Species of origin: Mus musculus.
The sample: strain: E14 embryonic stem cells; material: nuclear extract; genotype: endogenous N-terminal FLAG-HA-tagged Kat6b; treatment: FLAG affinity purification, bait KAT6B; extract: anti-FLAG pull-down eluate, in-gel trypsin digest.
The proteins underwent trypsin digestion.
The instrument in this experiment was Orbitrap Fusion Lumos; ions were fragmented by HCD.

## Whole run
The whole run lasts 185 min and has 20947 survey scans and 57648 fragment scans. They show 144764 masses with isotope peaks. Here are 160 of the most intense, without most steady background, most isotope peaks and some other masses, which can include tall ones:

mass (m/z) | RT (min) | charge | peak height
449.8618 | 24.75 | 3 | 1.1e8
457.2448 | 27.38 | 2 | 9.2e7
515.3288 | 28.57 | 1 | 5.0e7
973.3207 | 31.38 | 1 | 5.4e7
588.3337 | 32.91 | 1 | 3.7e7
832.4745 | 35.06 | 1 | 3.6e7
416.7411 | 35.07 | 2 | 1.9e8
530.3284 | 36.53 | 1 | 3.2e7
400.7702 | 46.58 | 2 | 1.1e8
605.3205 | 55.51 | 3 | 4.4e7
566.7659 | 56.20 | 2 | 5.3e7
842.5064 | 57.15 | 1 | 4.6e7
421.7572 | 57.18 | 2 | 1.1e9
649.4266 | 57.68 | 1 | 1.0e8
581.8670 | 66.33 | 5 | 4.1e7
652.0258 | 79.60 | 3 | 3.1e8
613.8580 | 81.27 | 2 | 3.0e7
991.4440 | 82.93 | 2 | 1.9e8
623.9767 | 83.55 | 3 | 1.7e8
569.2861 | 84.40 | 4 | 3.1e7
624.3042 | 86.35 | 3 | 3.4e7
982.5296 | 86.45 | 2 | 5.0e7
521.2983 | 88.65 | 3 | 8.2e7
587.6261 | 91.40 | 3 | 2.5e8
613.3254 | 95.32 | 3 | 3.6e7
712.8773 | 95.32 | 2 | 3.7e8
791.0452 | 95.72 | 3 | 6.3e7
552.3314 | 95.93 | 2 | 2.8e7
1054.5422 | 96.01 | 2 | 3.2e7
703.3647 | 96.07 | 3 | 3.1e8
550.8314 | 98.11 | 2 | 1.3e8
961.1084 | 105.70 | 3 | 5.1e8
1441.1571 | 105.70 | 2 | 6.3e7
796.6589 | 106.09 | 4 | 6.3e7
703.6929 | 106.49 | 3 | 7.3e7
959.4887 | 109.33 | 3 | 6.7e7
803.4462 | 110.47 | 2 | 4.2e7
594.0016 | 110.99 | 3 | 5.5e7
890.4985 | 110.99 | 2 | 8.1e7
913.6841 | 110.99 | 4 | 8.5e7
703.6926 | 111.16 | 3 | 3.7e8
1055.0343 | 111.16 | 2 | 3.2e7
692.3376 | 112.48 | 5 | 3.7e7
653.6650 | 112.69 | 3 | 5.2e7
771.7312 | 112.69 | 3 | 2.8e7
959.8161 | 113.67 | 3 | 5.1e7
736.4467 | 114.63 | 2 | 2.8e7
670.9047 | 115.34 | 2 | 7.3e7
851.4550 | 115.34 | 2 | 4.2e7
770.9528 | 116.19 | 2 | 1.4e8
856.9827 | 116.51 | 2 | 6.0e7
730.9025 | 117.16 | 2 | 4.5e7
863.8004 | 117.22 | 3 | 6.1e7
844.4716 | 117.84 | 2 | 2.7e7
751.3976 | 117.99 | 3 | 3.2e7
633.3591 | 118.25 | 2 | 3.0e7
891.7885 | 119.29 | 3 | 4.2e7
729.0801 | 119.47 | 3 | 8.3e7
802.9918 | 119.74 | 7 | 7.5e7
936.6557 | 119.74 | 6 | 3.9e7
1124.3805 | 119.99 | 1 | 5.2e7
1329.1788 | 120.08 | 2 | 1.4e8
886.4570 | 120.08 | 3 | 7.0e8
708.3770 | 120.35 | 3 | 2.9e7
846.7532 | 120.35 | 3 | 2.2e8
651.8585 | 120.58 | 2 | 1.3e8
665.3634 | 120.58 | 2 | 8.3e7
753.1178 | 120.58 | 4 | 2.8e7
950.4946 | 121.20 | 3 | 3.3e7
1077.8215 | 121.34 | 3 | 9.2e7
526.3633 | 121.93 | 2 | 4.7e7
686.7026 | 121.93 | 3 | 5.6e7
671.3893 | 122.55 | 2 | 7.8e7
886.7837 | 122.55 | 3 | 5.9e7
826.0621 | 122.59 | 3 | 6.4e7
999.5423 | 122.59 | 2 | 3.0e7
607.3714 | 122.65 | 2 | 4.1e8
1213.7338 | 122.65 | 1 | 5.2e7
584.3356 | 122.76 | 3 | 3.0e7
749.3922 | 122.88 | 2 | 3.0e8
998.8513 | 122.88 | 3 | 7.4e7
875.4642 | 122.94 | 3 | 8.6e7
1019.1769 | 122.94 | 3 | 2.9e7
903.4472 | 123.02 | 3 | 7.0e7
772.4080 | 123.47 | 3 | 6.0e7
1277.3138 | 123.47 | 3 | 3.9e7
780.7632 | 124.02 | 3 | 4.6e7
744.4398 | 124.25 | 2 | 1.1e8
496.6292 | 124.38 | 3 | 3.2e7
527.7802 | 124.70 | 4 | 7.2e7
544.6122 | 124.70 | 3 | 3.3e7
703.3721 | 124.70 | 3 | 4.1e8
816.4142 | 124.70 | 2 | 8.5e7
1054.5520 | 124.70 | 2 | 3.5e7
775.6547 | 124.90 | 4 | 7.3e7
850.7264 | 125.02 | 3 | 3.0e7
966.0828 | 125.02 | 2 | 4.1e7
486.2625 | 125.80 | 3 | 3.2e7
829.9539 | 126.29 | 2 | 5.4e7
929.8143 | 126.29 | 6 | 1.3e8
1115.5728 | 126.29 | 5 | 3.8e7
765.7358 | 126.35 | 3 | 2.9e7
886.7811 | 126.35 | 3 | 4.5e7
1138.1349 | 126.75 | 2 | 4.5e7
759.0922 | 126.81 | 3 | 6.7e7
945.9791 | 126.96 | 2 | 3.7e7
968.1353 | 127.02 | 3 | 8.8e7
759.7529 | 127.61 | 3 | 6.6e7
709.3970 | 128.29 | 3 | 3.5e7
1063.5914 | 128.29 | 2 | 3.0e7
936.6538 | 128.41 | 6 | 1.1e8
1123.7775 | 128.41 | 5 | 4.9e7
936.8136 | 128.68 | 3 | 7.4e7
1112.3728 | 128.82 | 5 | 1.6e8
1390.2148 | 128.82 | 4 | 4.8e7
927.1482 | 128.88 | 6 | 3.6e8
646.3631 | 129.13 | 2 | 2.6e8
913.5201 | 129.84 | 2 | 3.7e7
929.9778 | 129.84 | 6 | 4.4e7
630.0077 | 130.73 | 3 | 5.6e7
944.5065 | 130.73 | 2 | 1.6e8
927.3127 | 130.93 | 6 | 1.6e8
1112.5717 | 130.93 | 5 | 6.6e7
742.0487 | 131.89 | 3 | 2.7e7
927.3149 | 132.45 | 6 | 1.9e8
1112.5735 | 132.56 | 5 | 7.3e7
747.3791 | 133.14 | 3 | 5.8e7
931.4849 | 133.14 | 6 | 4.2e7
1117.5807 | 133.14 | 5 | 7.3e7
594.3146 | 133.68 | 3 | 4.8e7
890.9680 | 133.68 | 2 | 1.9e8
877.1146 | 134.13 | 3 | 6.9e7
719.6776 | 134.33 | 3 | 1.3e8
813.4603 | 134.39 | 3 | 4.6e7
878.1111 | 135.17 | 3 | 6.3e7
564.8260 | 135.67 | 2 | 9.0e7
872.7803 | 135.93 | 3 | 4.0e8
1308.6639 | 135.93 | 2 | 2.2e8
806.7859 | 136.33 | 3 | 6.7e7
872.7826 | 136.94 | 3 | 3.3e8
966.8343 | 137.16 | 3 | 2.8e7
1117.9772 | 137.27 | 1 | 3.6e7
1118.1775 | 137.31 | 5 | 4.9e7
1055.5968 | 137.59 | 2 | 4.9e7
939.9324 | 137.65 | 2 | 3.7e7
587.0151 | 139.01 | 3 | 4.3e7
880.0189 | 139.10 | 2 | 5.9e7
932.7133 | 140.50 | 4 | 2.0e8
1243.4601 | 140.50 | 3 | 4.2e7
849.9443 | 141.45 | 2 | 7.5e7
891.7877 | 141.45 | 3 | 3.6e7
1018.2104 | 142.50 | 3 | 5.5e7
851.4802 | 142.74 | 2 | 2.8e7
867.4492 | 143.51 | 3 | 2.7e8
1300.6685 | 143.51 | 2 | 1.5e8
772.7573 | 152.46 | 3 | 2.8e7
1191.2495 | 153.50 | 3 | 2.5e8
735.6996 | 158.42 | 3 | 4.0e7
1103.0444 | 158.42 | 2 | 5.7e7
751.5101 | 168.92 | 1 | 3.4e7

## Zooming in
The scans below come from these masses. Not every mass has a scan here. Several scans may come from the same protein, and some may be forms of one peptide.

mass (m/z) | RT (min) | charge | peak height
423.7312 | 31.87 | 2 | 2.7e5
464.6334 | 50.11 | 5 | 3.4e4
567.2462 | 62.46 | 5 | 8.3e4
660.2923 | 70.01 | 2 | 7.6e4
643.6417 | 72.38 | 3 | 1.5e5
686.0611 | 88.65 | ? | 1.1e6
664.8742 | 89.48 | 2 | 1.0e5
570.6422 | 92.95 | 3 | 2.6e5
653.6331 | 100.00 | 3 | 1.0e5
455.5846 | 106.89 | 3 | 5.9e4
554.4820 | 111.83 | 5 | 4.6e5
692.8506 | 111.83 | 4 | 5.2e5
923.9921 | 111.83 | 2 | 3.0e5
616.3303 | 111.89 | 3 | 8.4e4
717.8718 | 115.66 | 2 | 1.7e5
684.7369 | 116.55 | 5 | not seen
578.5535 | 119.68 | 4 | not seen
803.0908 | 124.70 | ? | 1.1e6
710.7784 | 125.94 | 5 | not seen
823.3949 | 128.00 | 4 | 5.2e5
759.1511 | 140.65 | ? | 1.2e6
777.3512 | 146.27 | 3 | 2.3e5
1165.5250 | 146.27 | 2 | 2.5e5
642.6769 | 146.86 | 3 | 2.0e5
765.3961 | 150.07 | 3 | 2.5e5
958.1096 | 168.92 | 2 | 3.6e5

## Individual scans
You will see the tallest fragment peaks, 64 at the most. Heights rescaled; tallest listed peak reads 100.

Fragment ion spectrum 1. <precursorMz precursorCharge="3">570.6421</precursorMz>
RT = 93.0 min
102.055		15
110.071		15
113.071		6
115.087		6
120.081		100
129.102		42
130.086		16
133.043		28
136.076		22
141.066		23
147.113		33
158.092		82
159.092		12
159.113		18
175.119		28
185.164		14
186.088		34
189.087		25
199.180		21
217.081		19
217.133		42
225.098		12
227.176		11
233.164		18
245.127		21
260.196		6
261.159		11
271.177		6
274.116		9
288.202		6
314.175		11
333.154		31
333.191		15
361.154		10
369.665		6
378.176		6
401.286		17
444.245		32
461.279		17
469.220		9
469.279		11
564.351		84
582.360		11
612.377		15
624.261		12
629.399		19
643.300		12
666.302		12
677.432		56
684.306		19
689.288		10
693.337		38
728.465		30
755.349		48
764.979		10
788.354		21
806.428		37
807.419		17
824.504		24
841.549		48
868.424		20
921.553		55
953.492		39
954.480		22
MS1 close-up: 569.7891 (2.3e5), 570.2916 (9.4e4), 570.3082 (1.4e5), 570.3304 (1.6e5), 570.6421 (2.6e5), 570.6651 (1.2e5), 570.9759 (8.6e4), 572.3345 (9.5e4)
Identified fragments: 102.055 (E immonium) | 120.081 (F immonium) | 133.043 (C(cam) immonium) | 136.076 (Y immonium) | 158.092 (y1-NH3+) | 175.119 (y1+) | 189.087 (a2+) | 217.081 (b2+) | 271.177 (y2-NH3+) | 288.202 (y2+) | 401.286 (y3+) | 444.245 (b4+) | 461.279 (y7++) | 564.351 (y4+) | 677.432 (y5+) | 788.354 (b7+) | 824.504 (y6+) | 921.553 (y7+)
Proposed sequence: SEKVPSC(cam)PFIYIIR at M+1
Est. probability: 0.99

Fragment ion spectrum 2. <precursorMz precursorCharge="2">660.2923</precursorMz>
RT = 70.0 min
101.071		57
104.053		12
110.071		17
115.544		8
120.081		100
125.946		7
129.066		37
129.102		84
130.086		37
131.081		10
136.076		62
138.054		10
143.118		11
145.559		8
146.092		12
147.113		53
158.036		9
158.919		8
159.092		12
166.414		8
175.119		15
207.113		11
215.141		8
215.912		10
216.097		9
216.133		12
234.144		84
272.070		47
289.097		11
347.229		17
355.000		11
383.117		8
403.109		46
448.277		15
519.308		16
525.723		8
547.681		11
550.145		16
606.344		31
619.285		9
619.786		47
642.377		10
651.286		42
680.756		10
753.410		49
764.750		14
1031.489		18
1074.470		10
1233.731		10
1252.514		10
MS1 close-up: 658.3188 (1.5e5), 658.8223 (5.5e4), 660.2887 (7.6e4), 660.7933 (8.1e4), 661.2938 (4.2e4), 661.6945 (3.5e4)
Identified fragments: 101.071 (a1+) | 104.053 (M immonium) | 120.081 (F immonium) | 129.102 (y1-H2O+) | 130.086 (y1-NH3+) | 147.113 (y1+) | 215.141 (internal TL) | 216.133 (y2-H2O+) | 234.144 (y2+) | 272.070 (b2-NH3+) | 289.097 (b2+) | 347.229 (y3+) | 403.109 (b3-NH3+) | 448.277 (y4+) | 519.308 (y5+) | 550.145 (b4-NH3+) | 606.344 (y6+) | 651.286 (p-H2O++) | 753.410 (y7+) | 1031.489 (y9+)
Proposed sequence: QC(cam)MM(ox)FSATLSK
Est. probability: 0.95

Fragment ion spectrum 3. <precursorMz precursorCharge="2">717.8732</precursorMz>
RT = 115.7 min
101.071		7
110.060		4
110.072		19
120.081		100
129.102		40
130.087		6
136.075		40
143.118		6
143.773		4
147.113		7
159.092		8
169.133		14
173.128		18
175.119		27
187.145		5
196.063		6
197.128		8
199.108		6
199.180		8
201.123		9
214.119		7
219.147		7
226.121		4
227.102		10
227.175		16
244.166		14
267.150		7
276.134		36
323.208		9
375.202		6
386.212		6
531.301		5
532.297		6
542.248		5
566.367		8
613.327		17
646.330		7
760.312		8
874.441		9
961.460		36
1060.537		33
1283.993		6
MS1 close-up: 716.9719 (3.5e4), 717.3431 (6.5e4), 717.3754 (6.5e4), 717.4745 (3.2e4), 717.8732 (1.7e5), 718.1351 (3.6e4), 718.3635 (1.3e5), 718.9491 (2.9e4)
Identified fragments: 101.071 (a2+) | 120.081 (F immonium) | 159.092 (W immonium) | 173.128 (internal SL-CO) | 175.119 (y1+) | 201.123 (internal SL) | 276.134 (b3+) | 375.202 (b4+) | 531.301 (y4+) | 646.330 (y5+) | 874.441 (y7+) | 961.460 (b10+) | 1060.537 (y9+)
Proposed sequence: GAFVVSLDDGWIR
Est. probability: 0.99

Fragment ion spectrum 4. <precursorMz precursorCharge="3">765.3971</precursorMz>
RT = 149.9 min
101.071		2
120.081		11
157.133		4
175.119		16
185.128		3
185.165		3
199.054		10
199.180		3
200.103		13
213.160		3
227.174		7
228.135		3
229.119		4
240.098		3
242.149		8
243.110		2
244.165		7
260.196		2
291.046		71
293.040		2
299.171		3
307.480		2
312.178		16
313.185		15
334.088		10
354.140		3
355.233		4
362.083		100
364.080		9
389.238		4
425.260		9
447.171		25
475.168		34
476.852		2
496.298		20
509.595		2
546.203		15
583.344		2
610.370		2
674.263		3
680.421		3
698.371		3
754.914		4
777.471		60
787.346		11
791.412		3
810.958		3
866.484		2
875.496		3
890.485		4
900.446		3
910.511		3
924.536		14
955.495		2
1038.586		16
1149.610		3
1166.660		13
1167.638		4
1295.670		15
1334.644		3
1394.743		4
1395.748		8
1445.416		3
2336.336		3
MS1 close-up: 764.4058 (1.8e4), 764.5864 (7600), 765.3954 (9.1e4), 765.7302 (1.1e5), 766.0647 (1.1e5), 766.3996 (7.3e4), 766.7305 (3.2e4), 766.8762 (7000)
Identified fragments: 101.071 (Q immonium) | 120.081 (F immonium) | 157.133 (internal AL-CO) | 175.119 (y1+) | 185.128 (internal AL) | 185.165 (internal LV-CO) | 199.180 (internal LL-CO) | 200.103 (internal AQ) | 213.160 (internal LV) | 227.174 (internal LL) | 229.119 (internal VE) | 242.149 (internal QL) | 243.110 (internal QN) | 291.046 (b2+) | 312.178 (y2+) | 313.185 (internal LAQ) | 334.088 (a3+) | 355.233 (internal QLL) | 362.083 (b3+) | 389.238 (y7++) | 425.260 (y3+) | 447.171 (a4+) | 475.168 (b4+) | 496.298 (y4+) | 546.203 (b5+) | 674.263 (b6+) | 680.421 (y6+) | 777.471 (y7+) | 787.346 (b7+) | 810.958 (y14++) | 866.484 (y15-NH3++) | 910.511 (y16++) | 924.536 (y8+) | 1038.586 (y9+) | 1149.610 (y10-NH3+) | 1166.660 (y10+) | 1295.670 (y11+) | 1394.743 (y12+)
Proposed sequence: C(pyrocam)M(ox)ALAQLLVEQNFPAIAIHR
Est. probability: 0.90

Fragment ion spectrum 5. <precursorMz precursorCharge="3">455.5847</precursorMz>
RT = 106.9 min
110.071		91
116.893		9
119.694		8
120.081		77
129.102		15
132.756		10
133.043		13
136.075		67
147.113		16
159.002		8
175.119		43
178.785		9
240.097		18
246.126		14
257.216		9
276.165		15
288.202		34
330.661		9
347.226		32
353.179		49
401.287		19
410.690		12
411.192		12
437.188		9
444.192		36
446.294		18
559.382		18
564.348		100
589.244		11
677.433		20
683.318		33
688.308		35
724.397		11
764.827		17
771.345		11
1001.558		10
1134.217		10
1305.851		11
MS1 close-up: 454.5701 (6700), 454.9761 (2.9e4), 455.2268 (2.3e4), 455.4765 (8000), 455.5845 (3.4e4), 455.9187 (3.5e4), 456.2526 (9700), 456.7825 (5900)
Identified fragments: 120.081 (F immonium) | 133.043 (C(cam) immonium) | 136.075 (Y immonium) | 175.119 (y1+) | 288.202 (y2+) | 401.287 (y3+) | 444.192 (b4+) | 564.348 (y4+) | 589.244 (internal PSC(cam)PF) | 677.433 (y5+) | 688.308 (b6+)
Proposed sequence: VPSC(cam)PFIYIIR
Est. probability: 0.99

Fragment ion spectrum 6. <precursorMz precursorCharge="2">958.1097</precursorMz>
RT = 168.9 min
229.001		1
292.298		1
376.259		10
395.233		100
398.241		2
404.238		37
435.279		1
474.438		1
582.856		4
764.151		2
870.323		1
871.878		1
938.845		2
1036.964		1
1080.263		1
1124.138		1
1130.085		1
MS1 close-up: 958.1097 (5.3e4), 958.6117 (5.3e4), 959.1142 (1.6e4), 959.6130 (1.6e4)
Identified fragments: nothing assigned
Proposed sequence: unidentified

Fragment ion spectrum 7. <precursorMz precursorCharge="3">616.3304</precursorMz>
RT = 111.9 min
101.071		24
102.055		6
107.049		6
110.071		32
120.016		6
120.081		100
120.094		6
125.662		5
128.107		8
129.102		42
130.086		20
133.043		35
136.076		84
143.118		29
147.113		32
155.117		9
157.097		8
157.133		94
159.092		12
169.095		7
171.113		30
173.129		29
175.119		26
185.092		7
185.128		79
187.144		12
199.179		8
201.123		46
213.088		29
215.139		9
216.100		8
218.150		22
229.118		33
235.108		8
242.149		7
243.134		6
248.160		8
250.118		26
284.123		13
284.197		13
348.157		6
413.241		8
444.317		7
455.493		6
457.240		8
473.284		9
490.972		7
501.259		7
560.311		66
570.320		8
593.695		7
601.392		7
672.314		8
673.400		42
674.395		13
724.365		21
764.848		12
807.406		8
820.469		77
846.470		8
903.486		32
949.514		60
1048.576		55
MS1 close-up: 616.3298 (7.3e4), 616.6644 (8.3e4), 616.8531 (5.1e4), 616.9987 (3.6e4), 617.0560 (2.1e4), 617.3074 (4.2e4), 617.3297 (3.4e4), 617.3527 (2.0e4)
Identified fragments: 101.071 (Q immonium) | 102.055 (E immonium) | 129.102 (y1-H2O+) | 130.086 (y1-NH3+) | 133.043 (C(cam) immonium) | 143.118 (a2+) | 147.113 (y1+) | 171.113 (b2+) | 201.123 (y2-NH3+) | 218.150 (y2+) | 242.149 (b3+) | 444.317 (y4+) | 457.240 (b5+) | 570.320 (b6+) | 846.470 (y7+) | 903.486 (y8+)
Proposed sequence: VAASQLTC(cam)LGC(cam)LELIAK
Est. probability: 0.99

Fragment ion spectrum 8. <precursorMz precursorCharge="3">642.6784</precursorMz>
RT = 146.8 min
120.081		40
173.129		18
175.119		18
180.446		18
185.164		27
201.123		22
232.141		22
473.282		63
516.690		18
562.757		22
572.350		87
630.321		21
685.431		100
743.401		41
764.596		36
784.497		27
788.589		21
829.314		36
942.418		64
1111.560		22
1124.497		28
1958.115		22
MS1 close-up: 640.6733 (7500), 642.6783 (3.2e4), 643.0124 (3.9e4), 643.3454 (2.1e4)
Identified fragments: 120.081 (F immonium) | 173.129 (internal VT-CO) | 175.119 (y1+) | 201.123 (internal VT) | 232.141 (y2+) | 473.282 (y4+) | 562.757 (b9-H2O++) | 572.350 (y5+) | 685.431 (y6+) | 784.497 (y7+) | 829.314 (b6+) | 942.418 (b7+) | 1124.497 (b9-H2O+)
Proposed sequence: HENFWDLVTVLVLQGR
Est. probability: 0.99

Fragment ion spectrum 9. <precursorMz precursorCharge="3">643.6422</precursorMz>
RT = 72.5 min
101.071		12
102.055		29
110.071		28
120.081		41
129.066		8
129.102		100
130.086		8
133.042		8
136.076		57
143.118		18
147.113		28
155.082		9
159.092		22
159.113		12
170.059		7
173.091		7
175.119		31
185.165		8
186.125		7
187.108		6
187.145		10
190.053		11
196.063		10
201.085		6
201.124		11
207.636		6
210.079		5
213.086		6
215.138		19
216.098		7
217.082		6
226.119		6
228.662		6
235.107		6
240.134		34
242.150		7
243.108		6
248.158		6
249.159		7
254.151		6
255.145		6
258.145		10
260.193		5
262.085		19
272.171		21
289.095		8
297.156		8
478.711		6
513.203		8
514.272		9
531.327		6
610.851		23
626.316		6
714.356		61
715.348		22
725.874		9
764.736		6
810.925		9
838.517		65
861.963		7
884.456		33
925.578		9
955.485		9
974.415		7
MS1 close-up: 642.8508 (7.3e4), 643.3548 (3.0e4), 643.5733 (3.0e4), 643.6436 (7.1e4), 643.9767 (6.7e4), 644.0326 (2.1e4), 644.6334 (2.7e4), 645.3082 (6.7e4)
Identified fragments: 101.071 (Q immonium) | 102.055 (a1+) | 133.042 (C(cam) immonium) | 175.119 (y1+) | 215.138 (a2+) | 242.150 (internal AGI) | 255.145 (y2-NH3+) | 272.171 (y2+) | 514.272 (y4+) | 714.356 (y6+) | 884.456 (y8+) | 955.485 (y9+) | 974.415 (b8+)
Proposed sequence: EIC(cam)QLSNEAGIAENQPR
Est. probability: 0.90

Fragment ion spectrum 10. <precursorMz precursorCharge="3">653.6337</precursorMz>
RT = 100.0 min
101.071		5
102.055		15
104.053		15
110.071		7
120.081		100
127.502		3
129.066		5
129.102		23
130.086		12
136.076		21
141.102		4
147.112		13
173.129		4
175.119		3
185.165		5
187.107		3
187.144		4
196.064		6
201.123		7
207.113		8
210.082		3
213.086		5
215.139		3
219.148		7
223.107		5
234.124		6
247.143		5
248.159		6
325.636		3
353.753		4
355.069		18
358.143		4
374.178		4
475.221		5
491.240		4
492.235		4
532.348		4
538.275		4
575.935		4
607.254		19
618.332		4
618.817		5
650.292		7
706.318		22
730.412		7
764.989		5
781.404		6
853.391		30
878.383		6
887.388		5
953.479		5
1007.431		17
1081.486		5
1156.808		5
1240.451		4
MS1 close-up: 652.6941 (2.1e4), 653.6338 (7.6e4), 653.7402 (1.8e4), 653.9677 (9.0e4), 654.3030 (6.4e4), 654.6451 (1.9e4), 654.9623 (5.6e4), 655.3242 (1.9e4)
Identified fragments: 101.071 (Q immonium) | 102.055 (E immonium) | 104.053 (M immonium) | 120.081 (F immonium) | 129.102 (y1-H2O+) | 130.086 (y1-NH3+) | 147.112 (y1+) | 213.086 (internal DP) | 219.148 (internal VF-CO) | 247.143 (internal VF) | 248.159 (y2+) | 358.143 (internal PME) | 374.178 (b6++) | 492.235 (y4+) | 607.254 (y5+) | 650.292 (b5+) | 706.318 (y6+) | 853.391 (y7+) | 878.383 (b7+) | 1007.431 (b8+) | 1081.486 (y9+)
Proposed sequence: KFMQDPMEVFVDDETK
Est. probability: 0.99

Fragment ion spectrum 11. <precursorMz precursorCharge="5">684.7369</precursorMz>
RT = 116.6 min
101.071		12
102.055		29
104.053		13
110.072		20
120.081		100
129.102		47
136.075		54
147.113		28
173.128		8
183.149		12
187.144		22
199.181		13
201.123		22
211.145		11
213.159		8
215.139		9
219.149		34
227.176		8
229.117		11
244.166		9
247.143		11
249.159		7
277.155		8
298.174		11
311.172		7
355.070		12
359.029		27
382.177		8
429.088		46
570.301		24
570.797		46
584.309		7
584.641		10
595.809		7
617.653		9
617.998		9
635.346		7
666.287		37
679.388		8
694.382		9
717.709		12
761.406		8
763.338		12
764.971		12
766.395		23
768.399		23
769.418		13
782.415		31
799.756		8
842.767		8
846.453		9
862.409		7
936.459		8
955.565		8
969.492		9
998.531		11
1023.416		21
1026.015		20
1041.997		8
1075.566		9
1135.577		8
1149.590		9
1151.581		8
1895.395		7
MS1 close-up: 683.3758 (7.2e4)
Identified fragments: 101.071 (Q immonium) | 102.055 (E immonium) | 104.053 (M immonium) | 110.072 (H immonium) | 120.081 (F immonium) | 129.102 (y1-H2O+) | 136.075 (Y immonium) | 147.113 (y1+) | 382.177 (b6++) | 666.287 (b5+) | 763.338 (b6+) | 766.395 (y19+++) | 998.531 (y8+) | 1023.416 (b8+) | 1026.015 (y17++) | 1075.566 (y18++) | 1135.577 (y9+)
Proposed sequence: KFM(ox)QDPMEVFVDDETKLTLHGLQQYYVK at M+1
Est. probability: 0.90

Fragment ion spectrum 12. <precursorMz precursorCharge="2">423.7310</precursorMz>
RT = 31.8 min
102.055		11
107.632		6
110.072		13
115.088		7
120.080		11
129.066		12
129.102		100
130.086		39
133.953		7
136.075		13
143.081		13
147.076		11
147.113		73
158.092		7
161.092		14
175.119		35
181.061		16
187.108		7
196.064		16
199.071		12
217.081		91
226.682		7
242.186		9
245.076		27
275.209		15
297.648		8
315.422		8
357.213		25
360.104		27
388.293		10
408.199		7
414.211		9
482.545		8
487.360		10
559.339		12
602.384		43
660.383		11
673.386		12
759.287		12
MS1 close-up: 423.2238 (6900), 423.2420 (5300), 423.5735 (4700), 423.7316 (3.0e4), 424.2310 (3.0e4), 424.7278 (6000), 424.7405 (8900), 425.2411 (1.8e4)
Identified fragments: 102.055 (E immonium) | 129.102 (y1-H2O+) | 130.086 (y1-NH3+) | 147.113 (y1+) | 217.081 (a2+) | 242.186 (internal LK) | 245.076 (b2+) | 275.209 (y2+) | 357.213 (y6-H2O++) | 360.104 (b3+) | 388.293 (y3+) | 487.360 (y4+) | 602.384 (y5+)
Proposed sequence: DEDVLKK
Est. probability: 0.99

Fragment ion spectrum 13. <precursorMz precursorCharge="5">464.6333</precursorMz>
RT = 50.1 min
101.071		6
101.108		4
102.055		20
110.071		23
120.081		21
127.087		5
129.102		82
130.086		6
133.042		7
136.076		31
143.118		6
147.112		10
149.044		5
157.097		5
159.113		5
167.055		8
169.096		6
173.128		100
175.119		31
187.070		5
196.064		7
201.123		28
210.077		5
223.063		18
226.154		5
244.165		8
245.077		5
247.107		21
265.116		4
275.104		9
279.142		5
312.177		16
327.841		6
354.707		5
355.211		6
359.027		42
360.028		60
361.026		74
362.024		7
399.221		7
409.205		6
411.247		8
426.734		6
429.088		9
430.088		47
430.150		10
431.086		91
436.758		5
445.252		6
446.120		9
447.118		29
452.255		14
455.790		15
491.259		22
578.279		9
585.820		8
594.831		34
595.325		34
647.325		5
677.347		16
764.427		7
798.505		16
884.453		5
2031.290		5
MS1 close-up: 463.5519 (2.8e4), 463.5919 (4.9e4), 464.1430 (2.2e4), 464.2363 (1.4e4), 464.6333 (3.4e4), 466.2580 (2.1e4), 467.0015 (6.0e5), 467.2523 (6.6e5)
Identified fragments: 101.108 (a1+) | 102.055 (E immonium) | 110.071 (H immonium) | 133.042 (C(cam) immonium) | 169.096 (b2-NH3+) | 175.119 (y1+) | 312.177 (y2+) | 327.841 (y8+++) | 399.221 (y6++) | 491.259 (y8++) | 677.347 (y11++) | 884.453 (y7+)
Proposed sequence: KGSPEPHTMIC(cam)VPSKEDLHR at M+1
Est. probability: 0.90

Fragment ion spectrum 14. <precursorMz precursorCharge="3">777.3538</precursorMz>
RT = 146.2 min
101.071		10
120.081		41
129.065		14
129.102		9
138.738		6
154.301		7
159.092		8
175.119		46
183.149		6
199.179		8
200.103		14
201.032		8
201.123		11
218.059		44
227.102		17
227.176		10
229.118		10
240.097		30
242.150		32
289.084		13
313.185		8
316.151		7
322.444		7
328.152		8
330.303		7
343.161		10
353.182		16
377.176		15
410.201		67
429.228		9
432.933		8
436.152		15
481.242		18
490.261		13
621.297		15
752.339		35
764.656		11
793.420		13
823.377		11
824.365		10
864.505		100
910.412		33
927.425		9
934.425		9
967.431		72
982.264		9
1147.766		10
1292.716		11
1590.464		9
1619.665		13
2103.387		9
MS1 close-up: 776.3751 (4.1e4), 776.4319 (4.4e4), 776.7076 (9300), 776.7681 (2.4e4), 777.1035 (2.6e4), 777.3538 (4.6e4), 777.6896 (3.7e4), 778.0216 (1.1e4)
Identified fragments: 120.081 (F immonium) | 175.119 (y1+) | 218.059 (b2+) | 316.151 (internal SDL) | 343.161 (internal IDN) | 377.176 (y3+) | 490.261 (y4+) | 621.297 (y5+) | 752.339 (y6+) | 823.377 (y7+) | 910.412 (y8+) | 967.431 (y9+)
Proposed sequence: GC(cam)FSDLDLIDNLGSAMMLSDR
Est. probability: 0.90

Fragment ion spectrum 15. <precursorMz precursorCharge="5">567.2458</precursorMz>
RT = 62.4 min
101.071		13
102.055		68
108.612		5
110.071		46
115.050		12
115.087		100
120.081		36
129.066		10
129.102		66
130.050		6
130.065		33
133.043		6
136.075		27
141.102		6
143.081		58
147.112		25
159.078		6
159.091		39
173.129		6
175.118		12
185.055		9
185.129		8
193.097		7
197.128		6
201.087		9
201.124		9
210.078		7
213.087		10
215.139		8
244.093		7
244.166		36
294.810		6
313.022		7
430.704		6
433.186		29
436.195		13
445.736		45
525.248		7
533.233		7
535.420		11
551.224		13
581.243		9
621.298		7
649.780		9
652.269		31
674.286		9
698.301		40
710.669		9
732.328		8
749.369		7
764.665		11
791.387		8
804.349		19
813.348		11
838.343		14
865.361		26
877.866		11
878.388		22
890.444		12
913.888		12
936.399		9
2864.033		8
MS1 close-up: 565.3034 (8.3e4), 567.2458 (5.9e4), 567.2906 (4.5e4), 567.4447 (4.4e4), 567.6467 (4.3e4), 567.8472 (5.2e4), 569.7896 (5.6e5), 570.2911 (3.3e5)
Identified fragments: 102.055 (E immonium) | 110.071 (H immonium) | 115.087 (a2+) | 133.043 (C(cam) immonium) | 143.081 (b2+) | 159.091 (W immonium) | 175.118 (y1+) | 436.195 (y3+) | 551.224 (y4+) | 581.243 (y8++) | 621.298 (internal PVHTGE) | 649.780 (y9++) | 652.269 (y5+) | 698.301 (y10++) | 804.349 (y12-H2O++) | 813.348 (y12++) | 838.343 (y6+) | 877.866 (y13++)
Proposed sequence: AAPVHTGEEDAEETPHHWWTDTC(cam)R
Est. probability: 0.90

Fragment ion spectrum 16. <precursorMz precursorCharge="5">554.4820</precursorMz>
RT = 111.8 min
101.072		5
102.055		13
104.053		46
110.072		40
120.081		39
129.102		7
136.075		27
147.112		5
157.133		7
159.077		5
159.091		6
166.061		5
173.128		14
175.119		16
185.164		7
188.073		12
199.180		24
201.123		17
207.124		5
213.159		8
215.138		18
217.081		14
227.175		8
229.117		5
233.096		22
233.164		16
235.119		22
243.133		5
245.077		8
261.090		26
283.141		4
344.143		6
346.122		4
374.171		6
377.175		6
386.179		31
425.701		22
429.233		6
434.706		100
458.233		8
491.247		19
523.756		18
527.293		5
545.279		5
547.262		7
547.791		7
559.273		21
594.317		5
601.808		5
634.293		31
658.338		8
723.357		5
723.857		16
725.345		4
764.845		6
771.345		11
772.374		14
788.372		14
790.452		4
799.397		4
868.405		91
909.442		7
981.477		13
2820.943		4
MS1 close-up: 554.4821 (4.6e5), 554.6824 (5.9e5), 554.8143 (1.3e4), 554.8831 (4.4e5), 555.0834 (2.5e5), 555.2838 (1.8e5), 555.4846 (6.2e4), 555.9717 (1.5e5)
Identified fragments: 102.055 (E immonium) | 104.053 (M immonium) | 110.072 (H immonium) | 159.091 (W immonium) | 175.119 (y1+) | 185.164 (internal IV-CO) | 199.180 (internal II-CO) | 201.123 (internal EV-CO) | 207.124 (internal PH-CO) | 213.159 (internal IV) | 215.138 (internal LT) | 217.081 (internal TD) | 227.175 (internal II) | 229.117 (internal EV) | 233.096 (a2+) | 235.119 (internal PH) | 243.133 (internal EI) | 245.077 (internal DE) | 261.090 (b2+) | 344.143 (internal DEV) | 346.122 (internal TDE) | 374.171 (b3+) | 377.175 (y6-H2O++) | 386.179 (y6++) | 425.701 (y7-H2O++) | 434.706 (y7++) | 491.247 (y8++) | 523.756 (b9++) | 547.262 (y4+) | 547.791 (y9++) | 559.273 (b10++) | 634.293 (y5+) | 658.338 (y17+++) | 723.857 (b13++) | 771.345 (y6+) | 788.372 (b14++) | 868.405 (y7+) | 909.442 (b8+) | 981.477 (y8+)
Proposed sequence: MEIVDHALHALTDEVIIPHSGWER
Est. probability: 0.99

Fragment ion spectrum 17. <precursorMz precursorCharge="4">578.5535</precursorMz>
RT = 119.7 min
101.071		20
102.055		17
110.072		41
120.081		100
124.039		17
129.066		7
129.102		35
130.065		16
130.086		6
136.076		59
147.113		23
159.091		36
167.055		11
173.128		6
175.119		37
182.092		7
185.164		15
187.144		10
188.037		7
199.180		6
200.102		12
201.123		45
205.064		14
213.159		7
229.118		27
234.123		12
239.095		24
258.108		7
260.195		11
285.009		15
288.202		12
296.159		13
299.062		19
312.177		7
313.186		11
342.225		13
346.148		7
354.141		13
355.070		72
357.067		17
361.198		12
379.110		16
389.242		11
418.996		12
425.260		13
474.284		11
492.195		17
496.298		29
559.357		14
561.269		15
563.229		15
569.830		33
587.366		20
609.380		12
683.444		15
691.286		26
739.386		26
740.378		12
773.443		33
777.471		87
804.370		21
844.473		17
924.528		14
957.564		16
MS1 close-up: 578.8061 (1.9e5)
Compared with scan 4, this peptide measures about 17.02 Da heavier. Shared peaks include scan 4's y1+, y2+, y3+, y4+, y7+ and y7++. Moved by the same mass: scan 4's b4+ to 492.195, b5+ to 563.229, b6+ to 691.286, b7+ to 804.370.
Identified fragments: 101.071 (Q immonium) | 102.055 (E immonium) | 110.072 (H immonium) | 120.081 (F immonium) | 175.119 (y1+) | 312.177 (y2+) | 379.110 (b3+) | 389.242 (y7++) | 425.260 (y3+) | 492.195 (b4+) | 496.298 (y4+) | 563.229 (b5+) | 609.380 (y5+) | 691.286 (b6+) | 740.378 (b7-CH4SO+) | 777.471 (y7+) | 804.370 (b7+)
Proposed sequence: C(cam)M(ox)ALAQLLVEQNFPAIAIHR
Est. probability: 0.99
Probable second peptide in the scan: QALAWLLWR [z=2] - 200.102 (b2+) | 313.186 (b3+) | 361.198 (y2+) | 474.284 (y3+) | 587.366 (y4+) | 773.443 (y5+) | 957.564 (y7+)

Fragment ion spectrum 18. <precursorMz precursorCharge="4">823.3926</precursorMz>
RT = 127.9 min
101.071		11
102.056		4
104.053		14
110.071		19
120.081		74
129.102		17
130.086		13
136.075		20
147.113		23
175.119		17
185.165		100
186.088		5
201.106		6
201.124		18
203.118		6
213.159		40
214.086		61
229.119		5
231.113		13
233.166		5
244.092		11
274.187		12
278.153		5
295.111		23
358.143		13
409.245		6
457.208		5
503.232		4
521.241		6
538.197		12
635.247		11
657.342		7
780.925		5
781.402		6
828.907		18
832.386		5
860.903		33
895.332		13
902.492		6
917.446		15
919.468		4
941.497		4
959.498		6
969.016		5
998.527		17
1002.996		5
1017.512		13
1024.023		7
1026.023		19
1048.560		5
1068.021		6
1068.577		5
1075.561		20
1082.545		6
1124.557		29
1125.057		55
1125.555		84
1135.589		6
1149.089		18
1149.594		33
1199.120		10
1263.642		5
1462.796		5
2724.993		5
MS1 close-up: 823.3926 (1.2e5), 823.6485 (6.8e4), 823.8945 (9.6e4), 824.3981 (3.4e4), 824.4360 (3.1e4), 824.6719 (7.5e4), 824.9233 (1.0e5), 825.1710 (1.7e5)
Identified fragments: 101.071 (Q immonium) | 102.056 (E immonium) | 104.053 (M immonium) | 110.071 (H immonium) | 120.081 (F immonium) | 129.102 (y1-H2O+) | 130.086 (y1-NH3+) | 136.075 (Y immonium) | 147.113 (y1+) | 231.113 (b2-CH4SO+) | 295.111 (b2+) | 358.143 (internal PME) | 409.245 (y3+) | 457.208 (internal PMEV) | 538.197 (b4+) | 635.247 (b5+) | 895.332 (b7+) | 902.492 (y15-NH3++) | 941.497 (y7+) | 959.498 (y16-H2O++) | 998.527 (y8+) | 1017.512 (y17-NH3++) | 1026.023 (y17++) | 1075.561 (y18++) | 1135.589 (y9+) | 1149.089 (y19++) | 1149.594 (y19++ M+1) | 1462.796 (y12+)
Proposed sequence: FM(ox)QDPMEVFVDDETKLTLHGLQQYYVK
Est. probability: 0.90

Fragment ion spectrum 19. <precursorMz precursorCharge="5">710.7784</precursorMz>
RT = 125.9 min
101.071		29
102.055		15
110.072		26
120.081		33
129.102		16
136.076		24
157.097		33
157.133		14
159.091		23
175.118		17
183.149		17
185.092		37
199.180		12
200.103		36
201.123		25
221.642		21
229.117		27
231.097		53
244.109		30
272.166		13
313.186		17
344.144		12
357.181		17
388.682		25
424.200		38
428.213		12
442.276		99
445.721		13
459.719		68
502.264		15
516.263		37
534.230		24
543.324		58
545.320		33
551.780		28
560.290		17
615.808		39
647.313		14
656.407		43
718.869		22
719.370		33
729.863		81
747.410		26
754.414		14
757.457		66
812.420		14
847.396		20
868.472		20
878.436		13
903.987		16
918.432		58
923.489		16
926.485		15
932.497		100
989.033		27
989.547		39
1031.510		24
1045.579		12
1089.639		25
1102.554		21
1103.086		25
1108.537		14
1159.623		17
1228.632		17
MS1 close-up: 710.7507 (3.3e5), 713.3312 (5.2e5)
Identified fragments: nothing assigned
Proposed sequence: no reliable match

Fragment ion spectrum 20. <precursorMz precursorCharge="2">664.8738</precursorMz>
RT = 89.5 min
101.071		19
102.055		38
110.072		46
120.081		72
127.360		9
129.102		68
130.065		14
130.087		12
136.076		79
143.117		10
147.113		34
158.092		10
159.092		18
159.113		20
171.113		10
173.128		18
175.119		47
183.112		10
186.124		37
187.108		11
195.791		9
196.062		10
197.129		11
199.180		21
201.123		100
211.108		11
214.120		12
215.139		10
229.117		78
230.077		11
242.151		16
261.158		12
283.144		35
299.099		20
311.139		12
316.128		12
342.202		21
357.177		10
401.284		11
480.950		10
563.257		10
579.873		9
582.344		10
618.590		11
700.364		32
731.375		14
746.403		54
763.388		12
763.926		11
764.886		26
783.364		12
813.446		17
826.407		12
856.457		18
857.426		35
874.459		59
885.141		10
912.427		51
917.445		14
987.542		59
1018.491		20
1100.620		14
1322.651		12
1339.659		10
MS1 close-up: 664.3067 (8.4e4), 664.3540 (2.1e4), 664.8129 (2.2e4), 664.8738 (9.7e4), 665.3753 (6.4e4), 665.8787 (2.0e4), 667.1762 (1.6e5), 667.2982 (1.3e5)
Identified fragments: 101.071 (Q immonium) | 102.055 (a1+) | 158.092 (y1-NH3+) | 175.119 (y1+) | 201.123 (a2+) | 211.108 (b2-H2O+) | 229.117 (b2+) | 342.202 (b3+) | 401.284 (y3+) | 746.403 (y6+) | 856.457 (y7-H2O+) | 857.426 (y7-NH3+) | 874.459 (y7+) | 987.542 (y8+) | 1100.620 (y9+)
Proposed sequence: EVIIQTEDIIR
Est. probability: 0.99

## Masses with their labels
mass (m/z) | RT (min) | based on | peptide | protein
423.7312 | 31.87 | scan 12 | DEDVLKK | Ddx39a
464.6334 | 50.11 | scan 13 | KGSPEPHTMIC(cam)VPSKEDLHR at M+1 | Pop1
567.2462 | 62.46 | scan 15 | AAPVHTGEEDAEETPHHWWTDTC(cam)R | Pop1
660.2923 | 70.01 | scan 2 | QC(cam)MM(ox)FSATLSK | Ddx39a
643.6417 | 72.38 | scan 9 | EIC(cam)QLSNEAGIAENQPR | Pop1
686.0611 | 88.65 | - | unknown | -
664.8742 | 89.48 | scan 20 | EVIIQTEDIIR | Exoc6
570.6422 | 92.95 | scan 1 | SEKVPSC(cam)PFIYIIR at M+1 | Nup85
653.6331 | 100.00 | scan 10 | KFMQDPMEVFVDDETK | Ddx39a
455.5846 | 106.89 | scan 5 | VPSC(cam)PFIYIIR | Nup85
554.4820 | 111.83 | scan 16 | MEIVDHALHALTDEVIIPHSGWER | Ctnnd1
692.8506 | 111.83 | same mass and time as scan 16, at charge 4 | MEIVDHALHALTDEVIIPHSGWER | Ctnnd1
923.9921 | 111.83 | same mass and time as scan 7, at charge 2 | VAASQLTC(cam)LGC(cam)LELIAK | Ogt
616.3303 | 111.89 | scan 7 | VAASQLTC(cam)LGC(cam)LELIAK | Ogt
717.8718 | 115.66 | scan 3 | GAFVVSLDDGWIR | Dhx57
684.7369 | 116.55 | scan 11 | KFM(ox)QDPMEVFVDDETKLTLHGLQQYYVK at M+1 | Ddx39a
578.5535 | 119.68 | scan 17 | C(cam)M(ox)ALAQLLVEQNFPAIAIHR | Ddx39a
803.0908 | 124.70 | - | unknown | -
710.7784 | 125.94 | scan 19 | unknown | -
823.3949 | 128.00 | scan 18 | FM(ox)QDPMEVFVDDETKLTLHGLQQYYVK | Ddx39a
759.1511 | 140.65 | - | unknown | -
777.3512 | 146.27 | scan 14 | GC(cam)FSDLDLIDNLGSAMMLSDR | Nup85
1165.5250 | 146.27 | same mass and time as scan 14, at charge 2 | GC(cam)FSDLDLIDNLGSAMMLSDR | Nup85
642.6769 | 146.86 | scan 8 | HENFWDLVTVLVLQGR | Nup85
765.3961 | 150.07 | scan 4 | C(pyrocam)M(ox)ALAQLLVEQNFPAIAIHR | Ddx39a
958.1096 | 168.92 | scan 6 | unknown | -

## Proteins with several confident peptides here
- Scans 1, 5, 8 and 14: 4 peptides of Nuclear pore complex protein Nup85 (Nup85, Q8R480). These scans cover residues 45-58, 193-208 and 514-534 of its 656 residues.
- Scans 2, 4, 10, 11, 12, 17 and 18: 6 peptides of ATP-dependent RNA helicase DDX39A (Ddx39a, Q8VDW0). These scans cover residues 156-162, 222-232, 240-267 and 299-318 of its 427 residues.
- Scans 9, 13 and 15: 3 peptides of Processing of 1, ribonuclease P/MRP family, (S. cerevisiae) (Pop1, Q8K205). These scans cover residues 449-472, 779-795 and 887-906 of its 1045 residues.